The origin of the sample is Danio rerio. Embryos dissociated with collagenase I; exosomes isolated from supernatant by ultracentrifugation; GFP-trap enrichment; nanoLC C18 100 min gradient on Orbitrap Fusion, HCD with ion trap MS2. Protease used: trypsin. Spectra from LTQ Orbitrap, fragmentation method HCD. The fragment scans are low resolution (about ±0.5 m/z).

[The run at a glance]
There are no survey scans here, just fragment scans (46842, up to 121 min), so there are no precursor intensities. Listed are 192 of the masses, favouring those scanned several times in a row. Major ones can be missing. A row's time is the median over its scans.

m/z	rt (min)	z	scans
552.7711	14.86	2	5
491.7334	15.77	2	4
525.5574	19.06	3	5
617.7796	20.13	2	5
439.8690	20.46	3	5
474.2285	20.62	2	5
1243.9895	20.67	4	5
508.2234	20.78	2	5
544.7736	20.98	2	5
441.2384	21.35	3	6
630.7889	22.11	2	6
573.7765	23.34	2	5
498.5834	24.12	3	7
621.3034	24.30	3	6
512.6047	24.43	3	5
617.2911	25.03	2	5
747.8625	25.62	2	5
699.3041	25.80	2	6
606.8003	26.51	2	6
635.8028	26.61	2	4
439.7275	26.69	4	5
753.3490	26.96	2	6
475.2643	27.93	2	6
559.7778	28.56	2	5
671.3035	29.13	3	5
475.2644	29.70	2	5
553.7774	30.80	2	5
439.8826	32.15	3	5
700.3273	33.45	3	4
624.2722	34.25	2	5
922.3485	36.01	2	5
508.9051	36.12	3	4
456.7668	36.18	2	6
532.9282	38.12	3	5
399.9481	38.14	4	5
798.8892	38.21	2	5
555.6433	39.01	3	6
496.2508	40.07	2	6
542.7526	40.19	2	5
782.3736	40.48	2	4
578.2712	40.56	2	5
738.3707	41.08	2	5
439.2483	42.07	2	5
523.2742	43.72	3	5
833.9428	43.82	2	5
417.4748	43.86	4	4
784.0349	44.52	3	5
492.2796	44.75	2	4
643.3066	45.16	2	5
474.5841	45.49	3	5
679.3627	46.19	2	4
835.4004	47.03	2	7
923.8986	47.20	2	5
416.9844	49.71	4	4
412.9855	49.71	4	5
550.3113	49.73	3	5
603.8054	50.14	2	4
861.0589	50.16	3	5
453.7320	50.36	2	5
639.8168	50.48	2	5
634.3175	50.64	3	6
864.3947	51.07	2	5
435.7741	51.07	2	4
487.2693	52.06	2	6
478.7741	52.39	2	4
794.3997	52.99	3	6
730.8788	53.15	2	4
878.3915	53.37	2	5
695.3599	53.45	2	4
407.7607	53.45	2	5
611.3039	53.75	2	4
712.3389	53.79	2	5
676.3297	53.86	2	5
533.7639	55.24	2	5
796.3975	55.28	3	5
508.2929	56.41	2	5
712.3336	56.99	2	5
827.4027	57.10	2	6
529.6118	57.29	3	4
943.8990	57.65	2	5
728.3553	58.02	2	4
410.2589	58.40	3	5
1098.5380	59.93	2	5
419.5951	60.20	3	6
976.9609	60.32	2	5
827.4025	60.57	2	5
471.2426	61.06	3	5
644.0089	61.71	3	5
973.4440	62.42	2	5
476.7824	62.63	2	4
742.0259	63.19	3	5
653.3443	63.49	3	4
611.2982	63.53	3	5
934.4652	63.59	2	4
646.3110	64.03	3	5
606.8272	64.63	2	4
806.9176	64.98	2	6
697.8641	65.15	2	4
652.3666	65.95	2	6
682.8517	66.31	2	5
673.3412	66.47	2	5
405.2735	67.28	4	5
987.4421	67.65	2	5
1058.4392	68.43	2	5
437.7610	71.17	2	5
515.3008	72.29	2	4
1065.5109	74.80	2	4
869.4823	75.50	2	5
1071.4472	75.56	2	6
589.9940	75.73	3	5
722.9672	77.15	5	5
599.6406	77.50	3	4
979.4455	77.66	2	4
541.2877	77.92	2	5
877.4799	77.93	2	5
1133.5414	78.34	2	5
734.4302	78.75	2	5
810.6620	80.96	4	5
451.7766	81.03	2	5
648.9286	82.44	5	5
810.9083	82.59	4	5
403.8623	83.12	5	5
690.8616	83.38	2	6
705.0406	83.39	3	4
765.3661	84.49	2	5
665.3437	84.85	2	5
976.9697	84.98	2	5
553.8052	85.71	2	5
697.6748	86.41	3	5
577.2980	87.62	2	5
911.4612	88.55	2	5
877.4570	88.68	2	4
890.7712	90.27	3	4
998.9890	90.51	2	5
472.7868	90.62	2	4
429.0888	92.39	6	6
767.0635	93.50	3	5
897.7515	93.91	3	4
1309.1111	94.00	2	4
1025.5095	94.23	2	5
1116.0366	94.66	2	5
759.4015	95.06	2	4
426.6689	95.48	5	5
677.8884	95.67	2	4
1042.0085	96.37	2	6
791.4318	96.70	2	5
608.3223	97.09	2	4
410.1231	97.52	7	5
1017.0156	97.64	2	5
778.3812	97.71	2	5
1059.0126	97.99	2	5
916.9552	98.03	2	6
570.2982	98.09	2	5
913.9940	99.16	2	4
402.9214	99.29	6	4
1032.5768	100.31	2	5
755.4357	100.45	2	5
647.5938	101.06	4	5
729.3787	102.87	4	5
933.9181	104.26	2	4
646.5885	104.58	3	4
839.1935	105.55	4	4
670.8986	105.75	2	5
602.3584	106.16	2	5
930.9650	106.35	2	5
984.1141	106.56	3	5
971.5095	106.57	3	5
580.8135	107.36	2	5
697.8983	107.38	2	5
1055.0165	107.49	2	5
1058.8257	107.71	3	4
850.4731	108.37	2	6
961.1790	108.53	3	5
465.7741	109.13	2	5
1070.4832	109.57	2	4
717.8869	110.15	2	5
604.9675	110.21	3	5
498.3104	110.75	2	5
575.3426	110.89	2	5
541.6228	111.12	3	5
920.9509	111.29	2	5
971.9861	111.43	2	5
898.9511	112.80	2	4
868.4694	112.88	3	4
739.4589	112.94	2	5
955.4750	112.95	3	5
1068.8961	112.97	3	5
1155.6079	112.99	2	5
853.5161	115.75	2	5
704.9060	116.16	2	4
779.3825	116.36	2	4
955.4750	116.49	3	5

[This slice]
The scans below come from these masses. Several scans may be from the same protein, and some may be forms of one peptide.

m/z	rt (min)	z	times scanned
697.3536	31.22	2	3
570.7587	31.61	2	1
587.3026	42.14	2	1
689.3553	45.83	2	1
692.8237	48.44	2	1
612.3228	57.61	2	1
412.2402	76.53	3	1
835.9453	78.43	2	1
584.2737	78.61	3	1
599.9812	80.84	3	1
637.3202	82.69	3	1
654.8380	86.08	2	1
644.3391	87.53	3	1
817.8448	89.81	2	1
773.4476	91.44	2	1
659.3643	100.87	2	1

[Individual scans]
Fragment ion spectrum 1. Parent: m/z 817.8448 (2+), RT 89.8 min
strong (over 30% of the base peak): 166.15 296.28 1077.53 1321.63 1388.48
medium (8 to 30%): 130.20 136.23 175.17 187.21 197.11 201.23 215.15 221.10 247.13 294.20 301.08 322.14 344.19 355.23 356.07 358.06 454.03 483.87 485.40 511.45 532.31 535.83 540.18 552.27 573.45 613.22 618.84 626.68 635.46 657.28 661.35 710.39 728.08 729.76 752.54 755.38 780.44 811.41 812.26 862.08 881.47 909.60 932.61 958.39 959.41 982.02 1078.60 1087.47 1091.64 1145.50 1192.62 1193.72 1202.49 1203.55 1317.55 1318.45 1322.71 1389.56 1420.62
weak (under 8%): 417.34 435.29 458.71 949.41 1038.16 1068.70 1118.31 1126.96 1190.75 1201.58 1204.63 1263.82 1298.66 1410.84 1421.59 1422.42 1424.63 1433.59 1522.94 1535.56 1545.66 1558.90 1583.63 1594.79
Explained peaks: 175.17 y1+; 322.14 y2+; 435.29 y3+; 710.39 y5+; 811.41 y6+; 958.39 y7+; 1087.47 y8+; 1202.49 y9+; 1317.55 y10+; 1388.48 y11+; 1535.56 y12+; 247.13 b2+; 417.34 y3-H2O+; 532.31 y4-H2O+; 812.26 y6+ 13C; 1318.45 y10+ 13C; 1389.56 y11+ 13C
Candidates:
#1 VM[+15.9949]ADDEFTC[+57.0215]DLFR, probability 90%

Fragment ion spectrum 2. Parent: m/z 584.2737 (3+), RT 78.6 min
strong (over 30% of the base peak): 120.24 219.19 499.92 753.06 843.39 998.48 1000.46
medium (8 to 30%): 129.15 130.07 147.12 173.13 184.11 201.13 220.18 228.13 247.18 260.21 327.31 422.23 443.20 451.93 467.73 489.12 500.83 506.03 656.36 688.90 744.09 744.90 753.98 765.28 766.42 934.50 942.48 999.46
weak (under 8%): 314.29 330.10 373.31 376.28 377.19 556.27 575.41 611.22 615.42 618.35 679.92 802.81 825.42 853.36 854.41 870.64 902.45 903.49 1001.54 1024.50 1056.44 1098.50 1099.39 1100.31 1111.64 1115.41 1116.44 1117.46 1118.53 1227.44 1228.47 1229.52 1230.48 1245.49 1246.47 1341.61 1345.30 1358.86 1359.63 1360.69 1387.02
Explained peaks: 147.12 y1+; 260.21 y2+; 618.35 y5+; 765.28 y6+; 902.45 y7+; 451.93 y7++; 499.92 y8++; 1228.47 y10+; 753.06 y12++; 247.18 b2+; 376.28 b3+; 129.15 y1-H2O+; 130.07 y1-NH3+; 744.09 y12-H2O++; 1115.41 b9-H2O+; 219.19 a2+; 443.20 y7-NH3++ or y7-H2O++; 120.24 immonium F
Candidates:
#1 FVEFNDPHFNDELK, probability 99%

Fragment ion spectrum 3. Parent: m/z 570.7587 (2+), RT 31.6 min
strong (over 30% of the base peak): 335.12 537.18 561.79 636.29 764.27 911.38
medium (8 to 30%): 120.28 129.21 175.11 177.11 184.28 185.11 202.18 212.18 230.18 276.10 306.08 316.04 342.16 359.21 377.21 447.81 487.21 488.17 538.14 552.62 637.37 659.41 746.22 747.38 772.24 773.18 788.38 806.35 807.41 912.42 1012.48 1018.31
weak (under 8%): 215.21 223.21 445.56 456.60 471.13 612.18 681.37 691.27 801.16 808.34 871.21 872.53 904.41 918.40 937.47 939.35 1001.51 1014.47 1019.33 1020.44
Explained peaks: 175.11 y1+; 335.12 y2+; 537.18 y4+; 636.29 y5+; 764.27 y6+; 911.38 y7+; 1012.48 y8+; 230.18 b2+; 377.21 b3+; 691.27 b6+; 806.35 b7+; 212.18 b2-H2O+; 359.21 b3-H2O+; 487.21 b4-H2O+; 788.38 b7-H2O+; 202.18 a2+; 561.79 prec-H2O++; 538.14 y4+ 13C; 637.37 y5+ 13C; 807.41 b7+ 13C; 912.42 y7+ 13C
Candidates:
#1 QTFQVSDC[+57.0215]R, probability 99%

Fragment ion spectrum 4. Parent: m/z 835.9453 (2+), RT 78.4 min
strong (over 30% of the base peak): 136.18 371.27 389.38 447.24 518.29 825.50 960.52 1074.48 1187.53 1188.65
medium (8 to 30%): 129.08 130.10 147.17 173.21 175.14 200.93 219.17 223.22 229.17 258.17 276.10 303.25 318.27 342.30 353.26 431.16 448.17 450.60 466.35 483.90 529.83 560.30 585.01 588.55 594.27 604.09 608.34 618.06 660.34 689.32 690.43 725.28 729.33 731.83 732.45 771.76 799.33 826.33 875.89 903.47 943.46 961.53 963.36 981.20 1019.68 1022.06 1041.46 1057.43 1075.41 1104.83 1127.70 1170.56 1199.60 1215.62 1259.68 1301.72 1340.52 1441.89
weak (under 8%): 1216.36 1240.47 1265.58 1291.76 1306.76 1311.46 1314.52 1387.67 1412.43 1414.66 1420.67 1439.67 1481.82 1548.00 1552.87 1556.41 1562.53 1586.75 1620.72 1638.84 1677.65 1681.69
Explained peaks: 175.14 y1+; 303.25 y2+; 431.16 y3+; 732.45 y6+; 903.47 y8+; 960.52 y9+; 1074.48 y10+; 1187.53 y11+; 594.27 y11++; 1387.67 y13+; 371.27 b4+; 825.50 b9+; 1057.43 y10-NH3+; 1170.56 y11-NH3+; 353.26 b4-H2O+; 466.35 b5-H2O+; 961.53 y9+ 13C; 1075.41 y10+ 13C; 1188.65 y11+ 13C
Candidates:
#1 LGISILNGGNSDVQQR, probability 99%

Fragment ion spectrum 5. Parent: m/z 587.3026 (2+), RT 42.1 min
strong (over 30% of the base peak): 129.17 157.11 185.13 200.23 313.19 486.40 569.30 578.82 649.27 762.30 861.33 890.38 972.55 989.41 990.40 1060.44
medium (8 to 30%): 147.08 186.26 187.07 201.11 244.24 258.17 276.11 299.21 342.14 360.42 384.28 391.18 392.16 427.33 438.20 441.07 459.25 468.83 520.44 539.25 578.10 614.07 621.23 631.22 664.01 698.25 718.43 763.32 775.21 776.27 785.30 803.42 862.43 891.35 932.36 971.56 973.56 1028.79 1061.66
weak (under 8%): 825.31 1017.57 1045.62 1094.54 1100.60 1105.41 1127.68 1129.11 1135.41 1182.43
Explained peaks: 147.08 y1+; 276.11 y2+; 391.18 y3+; 649.27 y5+; 762.30 y6+; 861.33 y7+; 989.41 y8+; 1060.44 y9+; 185.13 b2+; 313.19 b3+; 129.17 y1-H2O+; 258.17 y2-H2O+; 631.22 y5-H2O+; 157.11 a2+; 384.28 a4+; 578.10 prec-H2O++; 763.32 y6+ 13C; 862.43 y7+ 13C; 990.40 y8+ 13C
Candidates:
#1 LAQVLEEDEK, probability 99%

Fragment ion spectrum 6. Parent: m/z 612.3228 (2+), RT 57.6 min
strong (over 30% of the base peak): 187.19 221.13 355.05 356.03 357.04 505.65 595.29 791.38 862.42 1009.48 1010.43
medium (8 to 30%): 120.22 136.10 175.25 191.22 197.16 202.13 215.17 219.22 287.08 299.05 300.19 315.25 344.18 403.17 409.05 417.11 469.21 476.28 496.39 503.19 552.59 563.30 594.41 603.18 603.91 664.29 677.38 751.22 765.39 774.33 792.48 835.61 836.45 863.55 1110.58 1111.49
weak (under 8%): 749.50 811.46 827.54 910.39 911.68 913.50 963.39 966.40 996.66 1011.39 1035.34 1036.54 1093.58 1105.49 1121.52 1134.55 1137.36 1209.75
Explained peaks: 175.25 y1+; 476.28 y4+; 563.30 y5+; 677.38 y6+; 791.38 y7+; 862.42 y8+; 1009.48 y9+; 505.65 y9++; 1110.58 y10+; 215.17 b2+; 774.33 y7-NH3+; 496.39 y9-H2O++; 1093.58 y10-NH3+; 197.16 b2-H2O+; 344.18 b3-H2O+; 187.19 a2+; 603.18 prec-H2O++; 120.22 immonium F; 792.48 y7+ 13C; 863.55 y8+ 13C; 1010.43 y9+ 13C; 1111.49 y10+ 13C
Candidates:
#1 LTFANNSLTSR, probability 99%

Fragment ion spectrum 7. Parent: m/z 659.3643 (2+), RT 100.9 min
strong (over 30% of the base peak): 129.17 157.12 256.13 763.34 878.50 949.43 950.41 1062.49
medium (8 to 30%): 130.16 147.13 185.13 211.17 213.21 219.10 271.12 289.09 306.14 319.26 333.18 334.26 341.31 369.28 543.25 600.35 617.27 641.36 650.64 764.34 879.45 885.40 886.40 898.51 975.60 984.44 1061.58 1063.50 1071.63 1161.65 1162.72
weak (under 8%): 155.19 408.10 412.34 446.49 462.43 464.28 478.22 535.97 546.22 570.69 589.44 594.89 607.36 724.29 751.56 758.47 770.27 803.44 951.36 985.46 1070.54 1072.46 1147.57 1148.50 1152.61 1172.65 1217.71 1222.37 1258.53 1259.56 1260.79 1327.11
Explained peaks: 147.13 y1+; 333.18 y2+; 543.25 y4+; 600.35 y5+; 763.34 y6+; 878.50 y7+; 949.43 y8+; 1062.49 y9+; 1161.65 y10+; 157.12 b2+; 256.13 b3+; 369.28 b4+; 129.17 a2+; 341.31 a4+; 412.34 a5+; 650.64 prec-H2O++; 764.34 y6+ 13C; 879.45 y7+ 13C; 950.41 y8+ 13C; 1063.50 y9+ 13C; 1162.72 y10+ 13C
Candidates:
#1 GVVLADYGPLWK, probability 99%

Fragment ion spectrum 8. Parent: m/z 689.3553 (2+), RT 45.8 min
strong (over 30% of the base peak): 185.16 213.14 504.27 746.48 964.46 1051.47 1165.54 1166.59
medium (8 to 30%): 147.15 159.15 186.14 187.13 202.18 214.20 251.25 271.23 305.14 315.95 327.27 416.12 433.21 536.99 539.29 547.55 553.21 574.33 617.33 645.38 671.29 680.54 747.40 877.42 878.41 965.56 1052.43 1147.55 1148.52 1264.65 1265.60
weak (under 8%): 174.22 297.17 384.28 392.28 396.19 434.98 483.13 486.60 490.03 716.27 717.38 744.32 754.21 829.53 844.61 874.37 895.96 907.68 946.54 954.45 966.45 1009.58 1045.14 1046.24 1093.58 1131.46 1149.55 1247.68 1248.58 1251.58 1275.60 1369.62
Explained peaks: 147.15 y1+; 305.14 y3+; 433.21 y4+; 504.27 y5+; 617.33 y6+; 746.48 y7+; 877.42 y8+; 964.46 y9+; 1051.47 y10+; 1165.54 y11+; 1264.65 y12+; 213.14 b2+; 327.27 b3+; 874.37 b8+; 416.12 y4-NH3+; 946.54 y9-H2O+; 1147.55 y11-H2O+; 1148.52 y11-NH3+; 574.33 y11-H2O++; 396.19 b4-H2O+; 744.32 b7-NH3+; 185.16 a2+; 680.54 prec-H2O++; 747.40 y7+ 13C; 878.41 y8+ 13C; 965.56 y9+ 13C; 1052.43 y10+ 13C; 1149.55 y11-NH3+ 13C; 1166.59 y11+ 13C; 1265.60 y12+ 13C
Candidates:
#1 IVNSSMELAQSAK, probability 99%

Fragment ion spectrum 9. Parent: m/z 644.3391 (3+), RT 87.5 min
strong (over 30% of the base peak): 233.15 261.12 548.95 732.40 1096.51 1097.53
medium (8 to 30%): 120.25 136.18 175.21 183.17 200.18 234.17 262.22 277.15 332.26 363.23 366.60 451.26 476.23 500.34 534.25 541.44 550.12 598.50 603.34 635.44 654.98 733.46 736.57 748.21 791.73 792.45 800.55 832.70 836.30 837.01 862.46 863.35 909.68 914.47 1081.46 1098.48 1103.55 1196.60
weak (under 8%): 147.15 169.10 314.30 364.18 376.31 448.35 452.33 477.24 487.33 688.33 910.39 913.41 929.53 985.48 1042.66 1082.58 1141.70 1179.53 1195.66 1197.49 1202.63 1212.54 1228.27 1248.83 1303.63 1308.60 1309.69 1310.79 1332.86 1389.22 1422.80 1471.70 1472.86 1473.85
Explained peaks: 175.21 y1+; 635.44 y5+; 748.21 y6+; 862.46 y7+; 500.34 y8++; 1096.51 y9+; 548.95 y9++; 1195.66 y10+; 598.50 y10++; 1308.60 y11+; 654.98 y11++; 1471.70 y12+; 800.55 y13++; 534.25 y13+++; 836.30 y14++; 909.68 y15++; 261.12 b2+; 332.26 b3+; 314.30 b3-H2O+; 914.47 b8-H2O+; 233.15 a2+; 736.57 y12++ or b6+; 120.25 immonium F; 136.18 immonium Y; 863.35 y7+ 13C
Candidates:
#1 IFAQYLVPHNLETTER, probability 98%

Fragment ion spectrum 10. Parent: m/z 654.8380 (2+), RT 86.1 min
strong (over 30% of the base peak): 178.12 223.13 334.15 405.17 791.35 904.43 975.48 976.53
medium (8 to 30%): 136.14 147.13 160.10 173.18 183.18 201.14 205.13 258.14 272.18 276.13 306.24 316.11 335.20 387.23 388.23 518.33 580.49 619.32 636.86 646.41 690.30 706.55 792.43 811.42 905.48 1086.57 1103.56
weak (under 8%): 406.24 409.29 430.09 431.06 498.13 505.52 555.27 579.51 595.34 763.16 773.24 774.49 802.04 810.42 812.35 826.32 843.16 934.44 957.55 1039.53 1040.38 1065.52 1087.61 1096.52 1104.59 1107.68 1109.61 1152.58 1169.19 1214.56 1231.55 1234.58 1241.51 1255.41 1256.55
Explained peaks: 147.13 y1+; 276.13 y2+; 791.35 y7+; 904.43 y8+; 975.48 y9+; 1103.56 y10+; 334.15 b2+; 258.14 y2-H2O+; 957.55 y9-H2O+; 1086.57 y10-NH3+; 316.11 b2-H2O+; 178.12 a1+; 306.24 a2+; 405.17 y3+ or b3+; 518.33 y4+ or b4+; 619.32 y5+ or b5+; 690.30 y6+ or b6+; 136.14 immonium Y; 792.43 y7+ 13C; 905.48 y8+ 13C; 976.53 y9+ 13C; 1087.61 y10-NH3+ 13C; 1104.59 y10+ 13C
Candidates:
#1 [+42.0106]-YQAITATLEEK, probability 90%

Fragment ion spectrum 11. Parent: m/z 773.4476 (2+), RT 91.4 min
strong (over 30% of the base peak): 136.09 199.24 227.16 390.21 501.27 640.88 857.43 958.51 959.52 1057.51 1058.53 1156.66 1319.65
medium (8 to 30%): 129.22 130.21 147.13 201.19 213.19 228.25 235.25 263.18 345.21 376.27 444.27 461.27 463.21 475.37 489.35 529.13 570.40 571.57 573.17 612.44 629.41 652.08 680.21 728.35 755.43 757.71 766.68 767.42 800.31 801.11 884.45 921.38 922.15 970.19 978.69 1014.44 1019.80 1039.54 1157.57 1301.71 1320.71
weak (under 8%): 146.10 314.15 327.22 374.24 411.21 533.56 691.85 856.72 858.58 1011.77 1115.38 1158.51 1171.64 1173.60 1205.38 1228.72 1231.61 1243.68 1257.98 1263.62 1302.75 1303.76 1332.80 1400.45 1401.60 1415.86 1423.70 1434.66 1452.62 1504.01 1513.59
Explained peaks: 147.13 y1+; 444.27 y4+; 501.27 y5+; 629.41 y6+; 728.35 y7+; 857.43 y8+; 958.51 y9+; 1057.51 y10+; 1156.66 y11+; 1319.65 y12+; 227.16 b2+; 390.21 b3+; 489.35 b4+; 1039.54 y10-H2O+; 1301.71 y12-H2O+; 1415.86 y13-NH3+; 570.40 b5-H2O+; 199.24 a2+; 461.27 a4+; 1171.64 a11+; 136.09 immonium Y; 858.58 y8+ 13C; 959.52 y9+ 13C; 1058.53 y10+ 13C; 1157.57 y11+ 13C; 1320.71 y12+ 13C
Candidates:
#1 LLYVVTEVQGPSIK, probability 99%

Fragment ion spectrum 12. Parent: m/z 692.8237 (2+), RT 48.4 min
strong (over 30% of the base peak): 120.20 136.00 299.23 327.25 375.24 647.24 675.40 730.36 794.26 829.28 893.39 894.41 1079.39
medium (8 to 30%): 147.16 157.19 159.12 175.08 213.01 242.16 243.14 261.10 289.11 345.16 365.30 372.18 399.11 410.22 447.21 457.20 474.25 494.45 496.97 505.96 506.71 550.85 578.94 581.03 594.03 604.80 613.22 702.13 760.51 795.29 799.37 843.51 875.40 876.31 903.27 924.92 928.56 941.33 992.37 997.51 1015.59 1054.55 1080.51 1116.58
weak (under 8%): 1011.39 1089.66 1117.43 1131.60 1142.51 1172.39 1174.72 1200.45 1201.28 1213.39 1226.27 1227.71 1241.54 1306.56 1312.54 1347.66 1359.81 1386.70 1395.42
Explained peaks: 147.16 y1+; 647.24 y5+; 794.26 y6+; 893.39 y7+; 447.21 y7++; 992.37 y8+; 496.97 y8++; 1079.39 y9+; 159.12 b2+; 372.18 y3-NH3+; 875.40 y7-H2O+; 375.24 b4-H2O+; 474.25 b5-H2O+; 120.20 immonium F; 795.29 y6+ 13C; 894.41 y7+ 13C; 1080.51 y9+ 13C
Candidates:
#1 SAFSVVM[+15.9949]EENQK, probability 98%

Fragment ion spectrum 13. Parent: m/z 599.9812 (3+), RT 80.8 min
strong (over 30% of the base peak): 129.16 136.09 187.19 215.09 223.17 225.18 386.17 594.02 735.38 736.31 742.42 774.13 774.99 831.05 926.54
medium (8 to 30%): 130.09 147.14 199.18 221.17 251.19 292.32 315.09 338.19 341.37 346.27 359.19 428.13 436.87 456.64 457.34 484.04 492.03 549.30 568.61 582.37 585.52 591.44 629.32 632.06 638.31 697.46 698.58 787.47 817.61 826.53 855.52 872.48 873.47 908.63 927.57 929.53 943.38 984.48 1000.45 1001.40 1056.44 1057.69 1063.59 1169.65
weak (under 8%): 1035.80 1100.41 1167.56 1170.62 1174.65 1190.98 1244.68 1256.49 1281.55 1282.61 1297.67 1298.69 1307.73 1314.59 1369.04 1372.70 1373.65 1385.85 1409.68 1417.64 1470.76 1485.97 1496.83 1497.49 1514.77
Explained peaks: 147.14 y1+; 638.31 y5+; 735.38 y6+; 872.48 y7+; 436.87 y7++; 943.38 y8+; 1056.44 y9+; 1169.65 y10+; 585.52 y10++; 1297.67 y11+; 787.47 y13++; 831.05 y14++; 225.18 b2+; 338.19 b3+; 251.19 b4++; 629.32 b5+; 742.42 b6+; 855.52 b7+; 926.54 b8+; 1063.59 b9+; 826.53 b14++; 129.16 y1-H2O+; 359.19 y3-H2O+; 817.61 b14-H2O++; 315.09 b5++ or y8+++; 594.02 prec-H2O+++; 136.09 immonium Y; 736.31 y6+ 13C; 873.47 y7+ 13C; 927.57 b8+ 13C; 1170.62 y10+ 13C
Candidates:
#1 HSLYQLLAHPNFTEK, probability 99%

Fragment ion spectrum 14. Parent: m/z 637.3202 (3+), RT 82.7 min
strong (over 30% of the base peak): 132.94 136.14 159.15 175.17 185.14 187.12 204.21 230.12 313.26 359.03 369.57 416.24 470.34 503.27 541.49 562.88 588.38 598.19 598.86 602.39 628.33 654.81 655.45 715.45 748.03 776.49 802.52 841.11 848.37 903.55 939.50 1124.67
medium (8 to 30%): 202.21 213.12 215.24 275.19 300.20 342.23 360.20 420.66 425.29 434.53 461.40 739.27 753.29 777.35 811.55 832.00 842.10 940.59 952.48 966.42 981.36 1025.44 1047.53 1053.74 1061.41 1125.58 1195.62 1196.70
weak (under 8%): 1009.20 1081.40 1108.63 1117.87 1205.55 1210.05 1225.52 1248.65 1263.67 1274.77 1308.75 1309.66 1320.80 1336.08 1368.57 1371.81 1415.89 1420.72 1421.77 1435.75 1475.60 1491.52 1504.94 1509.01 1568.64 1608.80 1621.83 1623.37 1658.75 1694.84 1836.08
Explained peaks: 175.17 y1+; 503.27 y4+; 602.39 y5+; 715.45 y6+; 802.52 y7+; 939.50 y8+; 470.34 y8++; 1124.67 y10+; 562.88 y10++; 776.49 y14++; 841.11 y15++; 230.12 b2+; 359.03 b3+; 1108.63 b10+; 461.40 y8-H2O++; 832.00 y15-H2O++; 213.12 b2-NH3+; 342.23 b3-NH3+; 202.21 a2+; 416.24 y3+ or b4+; 598.19 b11++ or y11++; 654.81 b12++ or y12++; 748.03 b14++ or y13++; 1195.62 y11+ or b11+; 159.15 immonium W; 940.59 y8+ 13C; 1125.58 y10+ 13C
Candidates:
#1 NDEGWLAGQHSLVSQLR, probability 99%

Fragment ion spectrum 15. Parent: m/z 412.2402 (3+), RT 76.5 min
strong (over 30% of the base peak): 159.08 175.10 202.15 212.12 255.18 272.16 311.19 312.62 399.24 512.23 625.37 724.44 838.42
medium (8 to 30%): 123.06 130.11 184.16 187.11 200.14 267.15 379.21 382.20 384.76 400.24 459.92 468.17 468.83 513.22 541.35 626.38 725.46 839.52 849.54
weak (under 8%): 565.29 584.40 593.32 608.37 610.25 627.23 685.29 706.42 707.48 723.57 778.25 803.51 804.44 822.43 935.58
Explained peaks: 175.10 y1+; 399.24 y3+; 200.14 y3++; 512.23 y4+; 625.37 y5+; 724.44 y6+; 838.42 y7+; 935.58 y8+; 468.17 y8++; 312.62 y8+++; 610.25 b5+; 382.20 y3-NH3+; 608.37 y5-NH3+; 379.21 b3-H2O+; 593.32 b5-NH3+; 272.16 a2+; 159.08 immonium W; 400.24 y3+ 13C; 513.22 y4+ 13C; 626.38 y5+ 13C; 725.46 y6+ 13C; 839.52 y7+ 13C
Candidates:
#1 WIPNVIISHR, probability 99%

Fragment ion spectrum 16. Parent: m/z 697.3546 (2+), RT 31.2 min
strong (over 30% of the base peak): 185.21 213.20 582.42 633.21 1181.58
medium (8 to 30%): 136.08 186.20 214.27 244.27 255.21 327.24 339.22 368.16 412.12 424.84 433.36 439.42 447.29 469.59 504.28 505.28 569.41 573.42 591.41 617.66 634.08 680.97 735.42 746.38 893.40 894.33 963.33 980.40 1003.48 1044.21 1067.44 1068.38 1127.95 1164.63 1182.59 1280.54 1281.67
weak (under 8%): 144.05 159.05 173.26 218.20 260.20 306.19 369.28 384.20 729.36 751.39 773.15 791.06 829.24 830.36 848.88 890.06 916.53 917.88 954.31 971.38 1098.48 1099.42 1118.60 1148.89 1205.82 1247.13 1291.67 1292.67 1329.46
Compared with scan 8, this peptide measures about 16.00 Da heavier. Shared peaks include scan 8's b2+, b3+, y4+, y5+ and y7+. Shifted by that mass: that scan's y8+ to 893.40, y9+ to 980.40, y10+ to 1067.44, y11+ to 1181.58, y12+ to 1280.54.
Explained peaks: 218.20 y2+; 433.36 y4+; 504.28 y5+; 746.38 y7+; 893.40 y8+; 447.29 y8++; 980.40 y9+; 1067.44 y10+; 1181.58 y11+; 591.41 y11++; 1280.54 y12+; 213.20 b2+; 327.24 b3+; 729.36 y7-NH3+; 582.42 y11-H2O++; 185.21 a2+; 1068.38 y10+ 13C; 1182.59 y11+ 13C; 1281.67 y12+ 13C
Candidates:
#1 IVNSSM[+15.9949]ELAQSAK, probability 99%

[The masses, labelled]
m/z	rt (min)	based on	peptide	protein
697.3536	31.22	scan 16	IVNSSM[+15.9949]ELAQSAK	trrap
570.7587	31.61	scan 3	QTFQVSDC[+57.0215]R	trrap
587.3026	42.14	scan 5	LAQVLEEDEK	pds5b
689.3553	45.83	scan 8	IVNSSMELAQSAK	trrap
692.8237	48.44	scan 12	SAFSVVM[+15.9949]EENQK	m6pr
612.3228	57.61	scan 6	LTFANNSLTSR	ganabb
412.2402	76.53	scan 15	WIPNVIISHR	trrap
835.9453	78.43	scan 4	LGISILNGGNSDVQQR	ryr1b
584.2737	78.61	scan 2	FVEFNDPHFNDELK	trrap
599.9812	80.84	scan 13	HSLYQLLAHPNFTEK	trrap
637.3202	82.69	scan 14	NDEGWLAGQHSLVSQLR	trrap
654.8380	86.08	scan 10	[+42.0106]-YQAITATLEEK	rpl13a
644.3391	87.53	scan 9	IFAQYLVPHNLETTER	pds5b
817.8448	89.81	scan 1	VM[+15.9949]ADDEFTC[+57.0215]DLFR	ryr1b
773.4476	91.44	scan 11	LLYVVTEVQGPSIK	trrap
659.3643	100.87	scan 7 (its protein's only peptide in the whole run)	GVVLADYGPLWK	cyp2x7 (rests on one peptide)

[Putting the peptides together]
- Scans 1 and 4: 2 peptides of Ryanodine receptor 1 (ryr1b, A0A8M6YTI2). These scans cover residues 3829-3844 and 3903-3915 of its 5109 residues.
- Scans 2, 3, 8, 11, 13, 14, 15 and 16: 7 peptides of Transformation/transcription domain-associated protein (trrap, A0A0R4ITC5). These scans cover residues 528-536, 728-740, 901-914, 971-995, 1630-1646 and 1734-1747 of its 3841 residues.
- Scans 5 and 9: 2 peptides of PDS5 cohesin-associated factor B (pds5b, A0A0R4IP12). These scans cover residues 458-473 and 549-558 of its 1408 residues.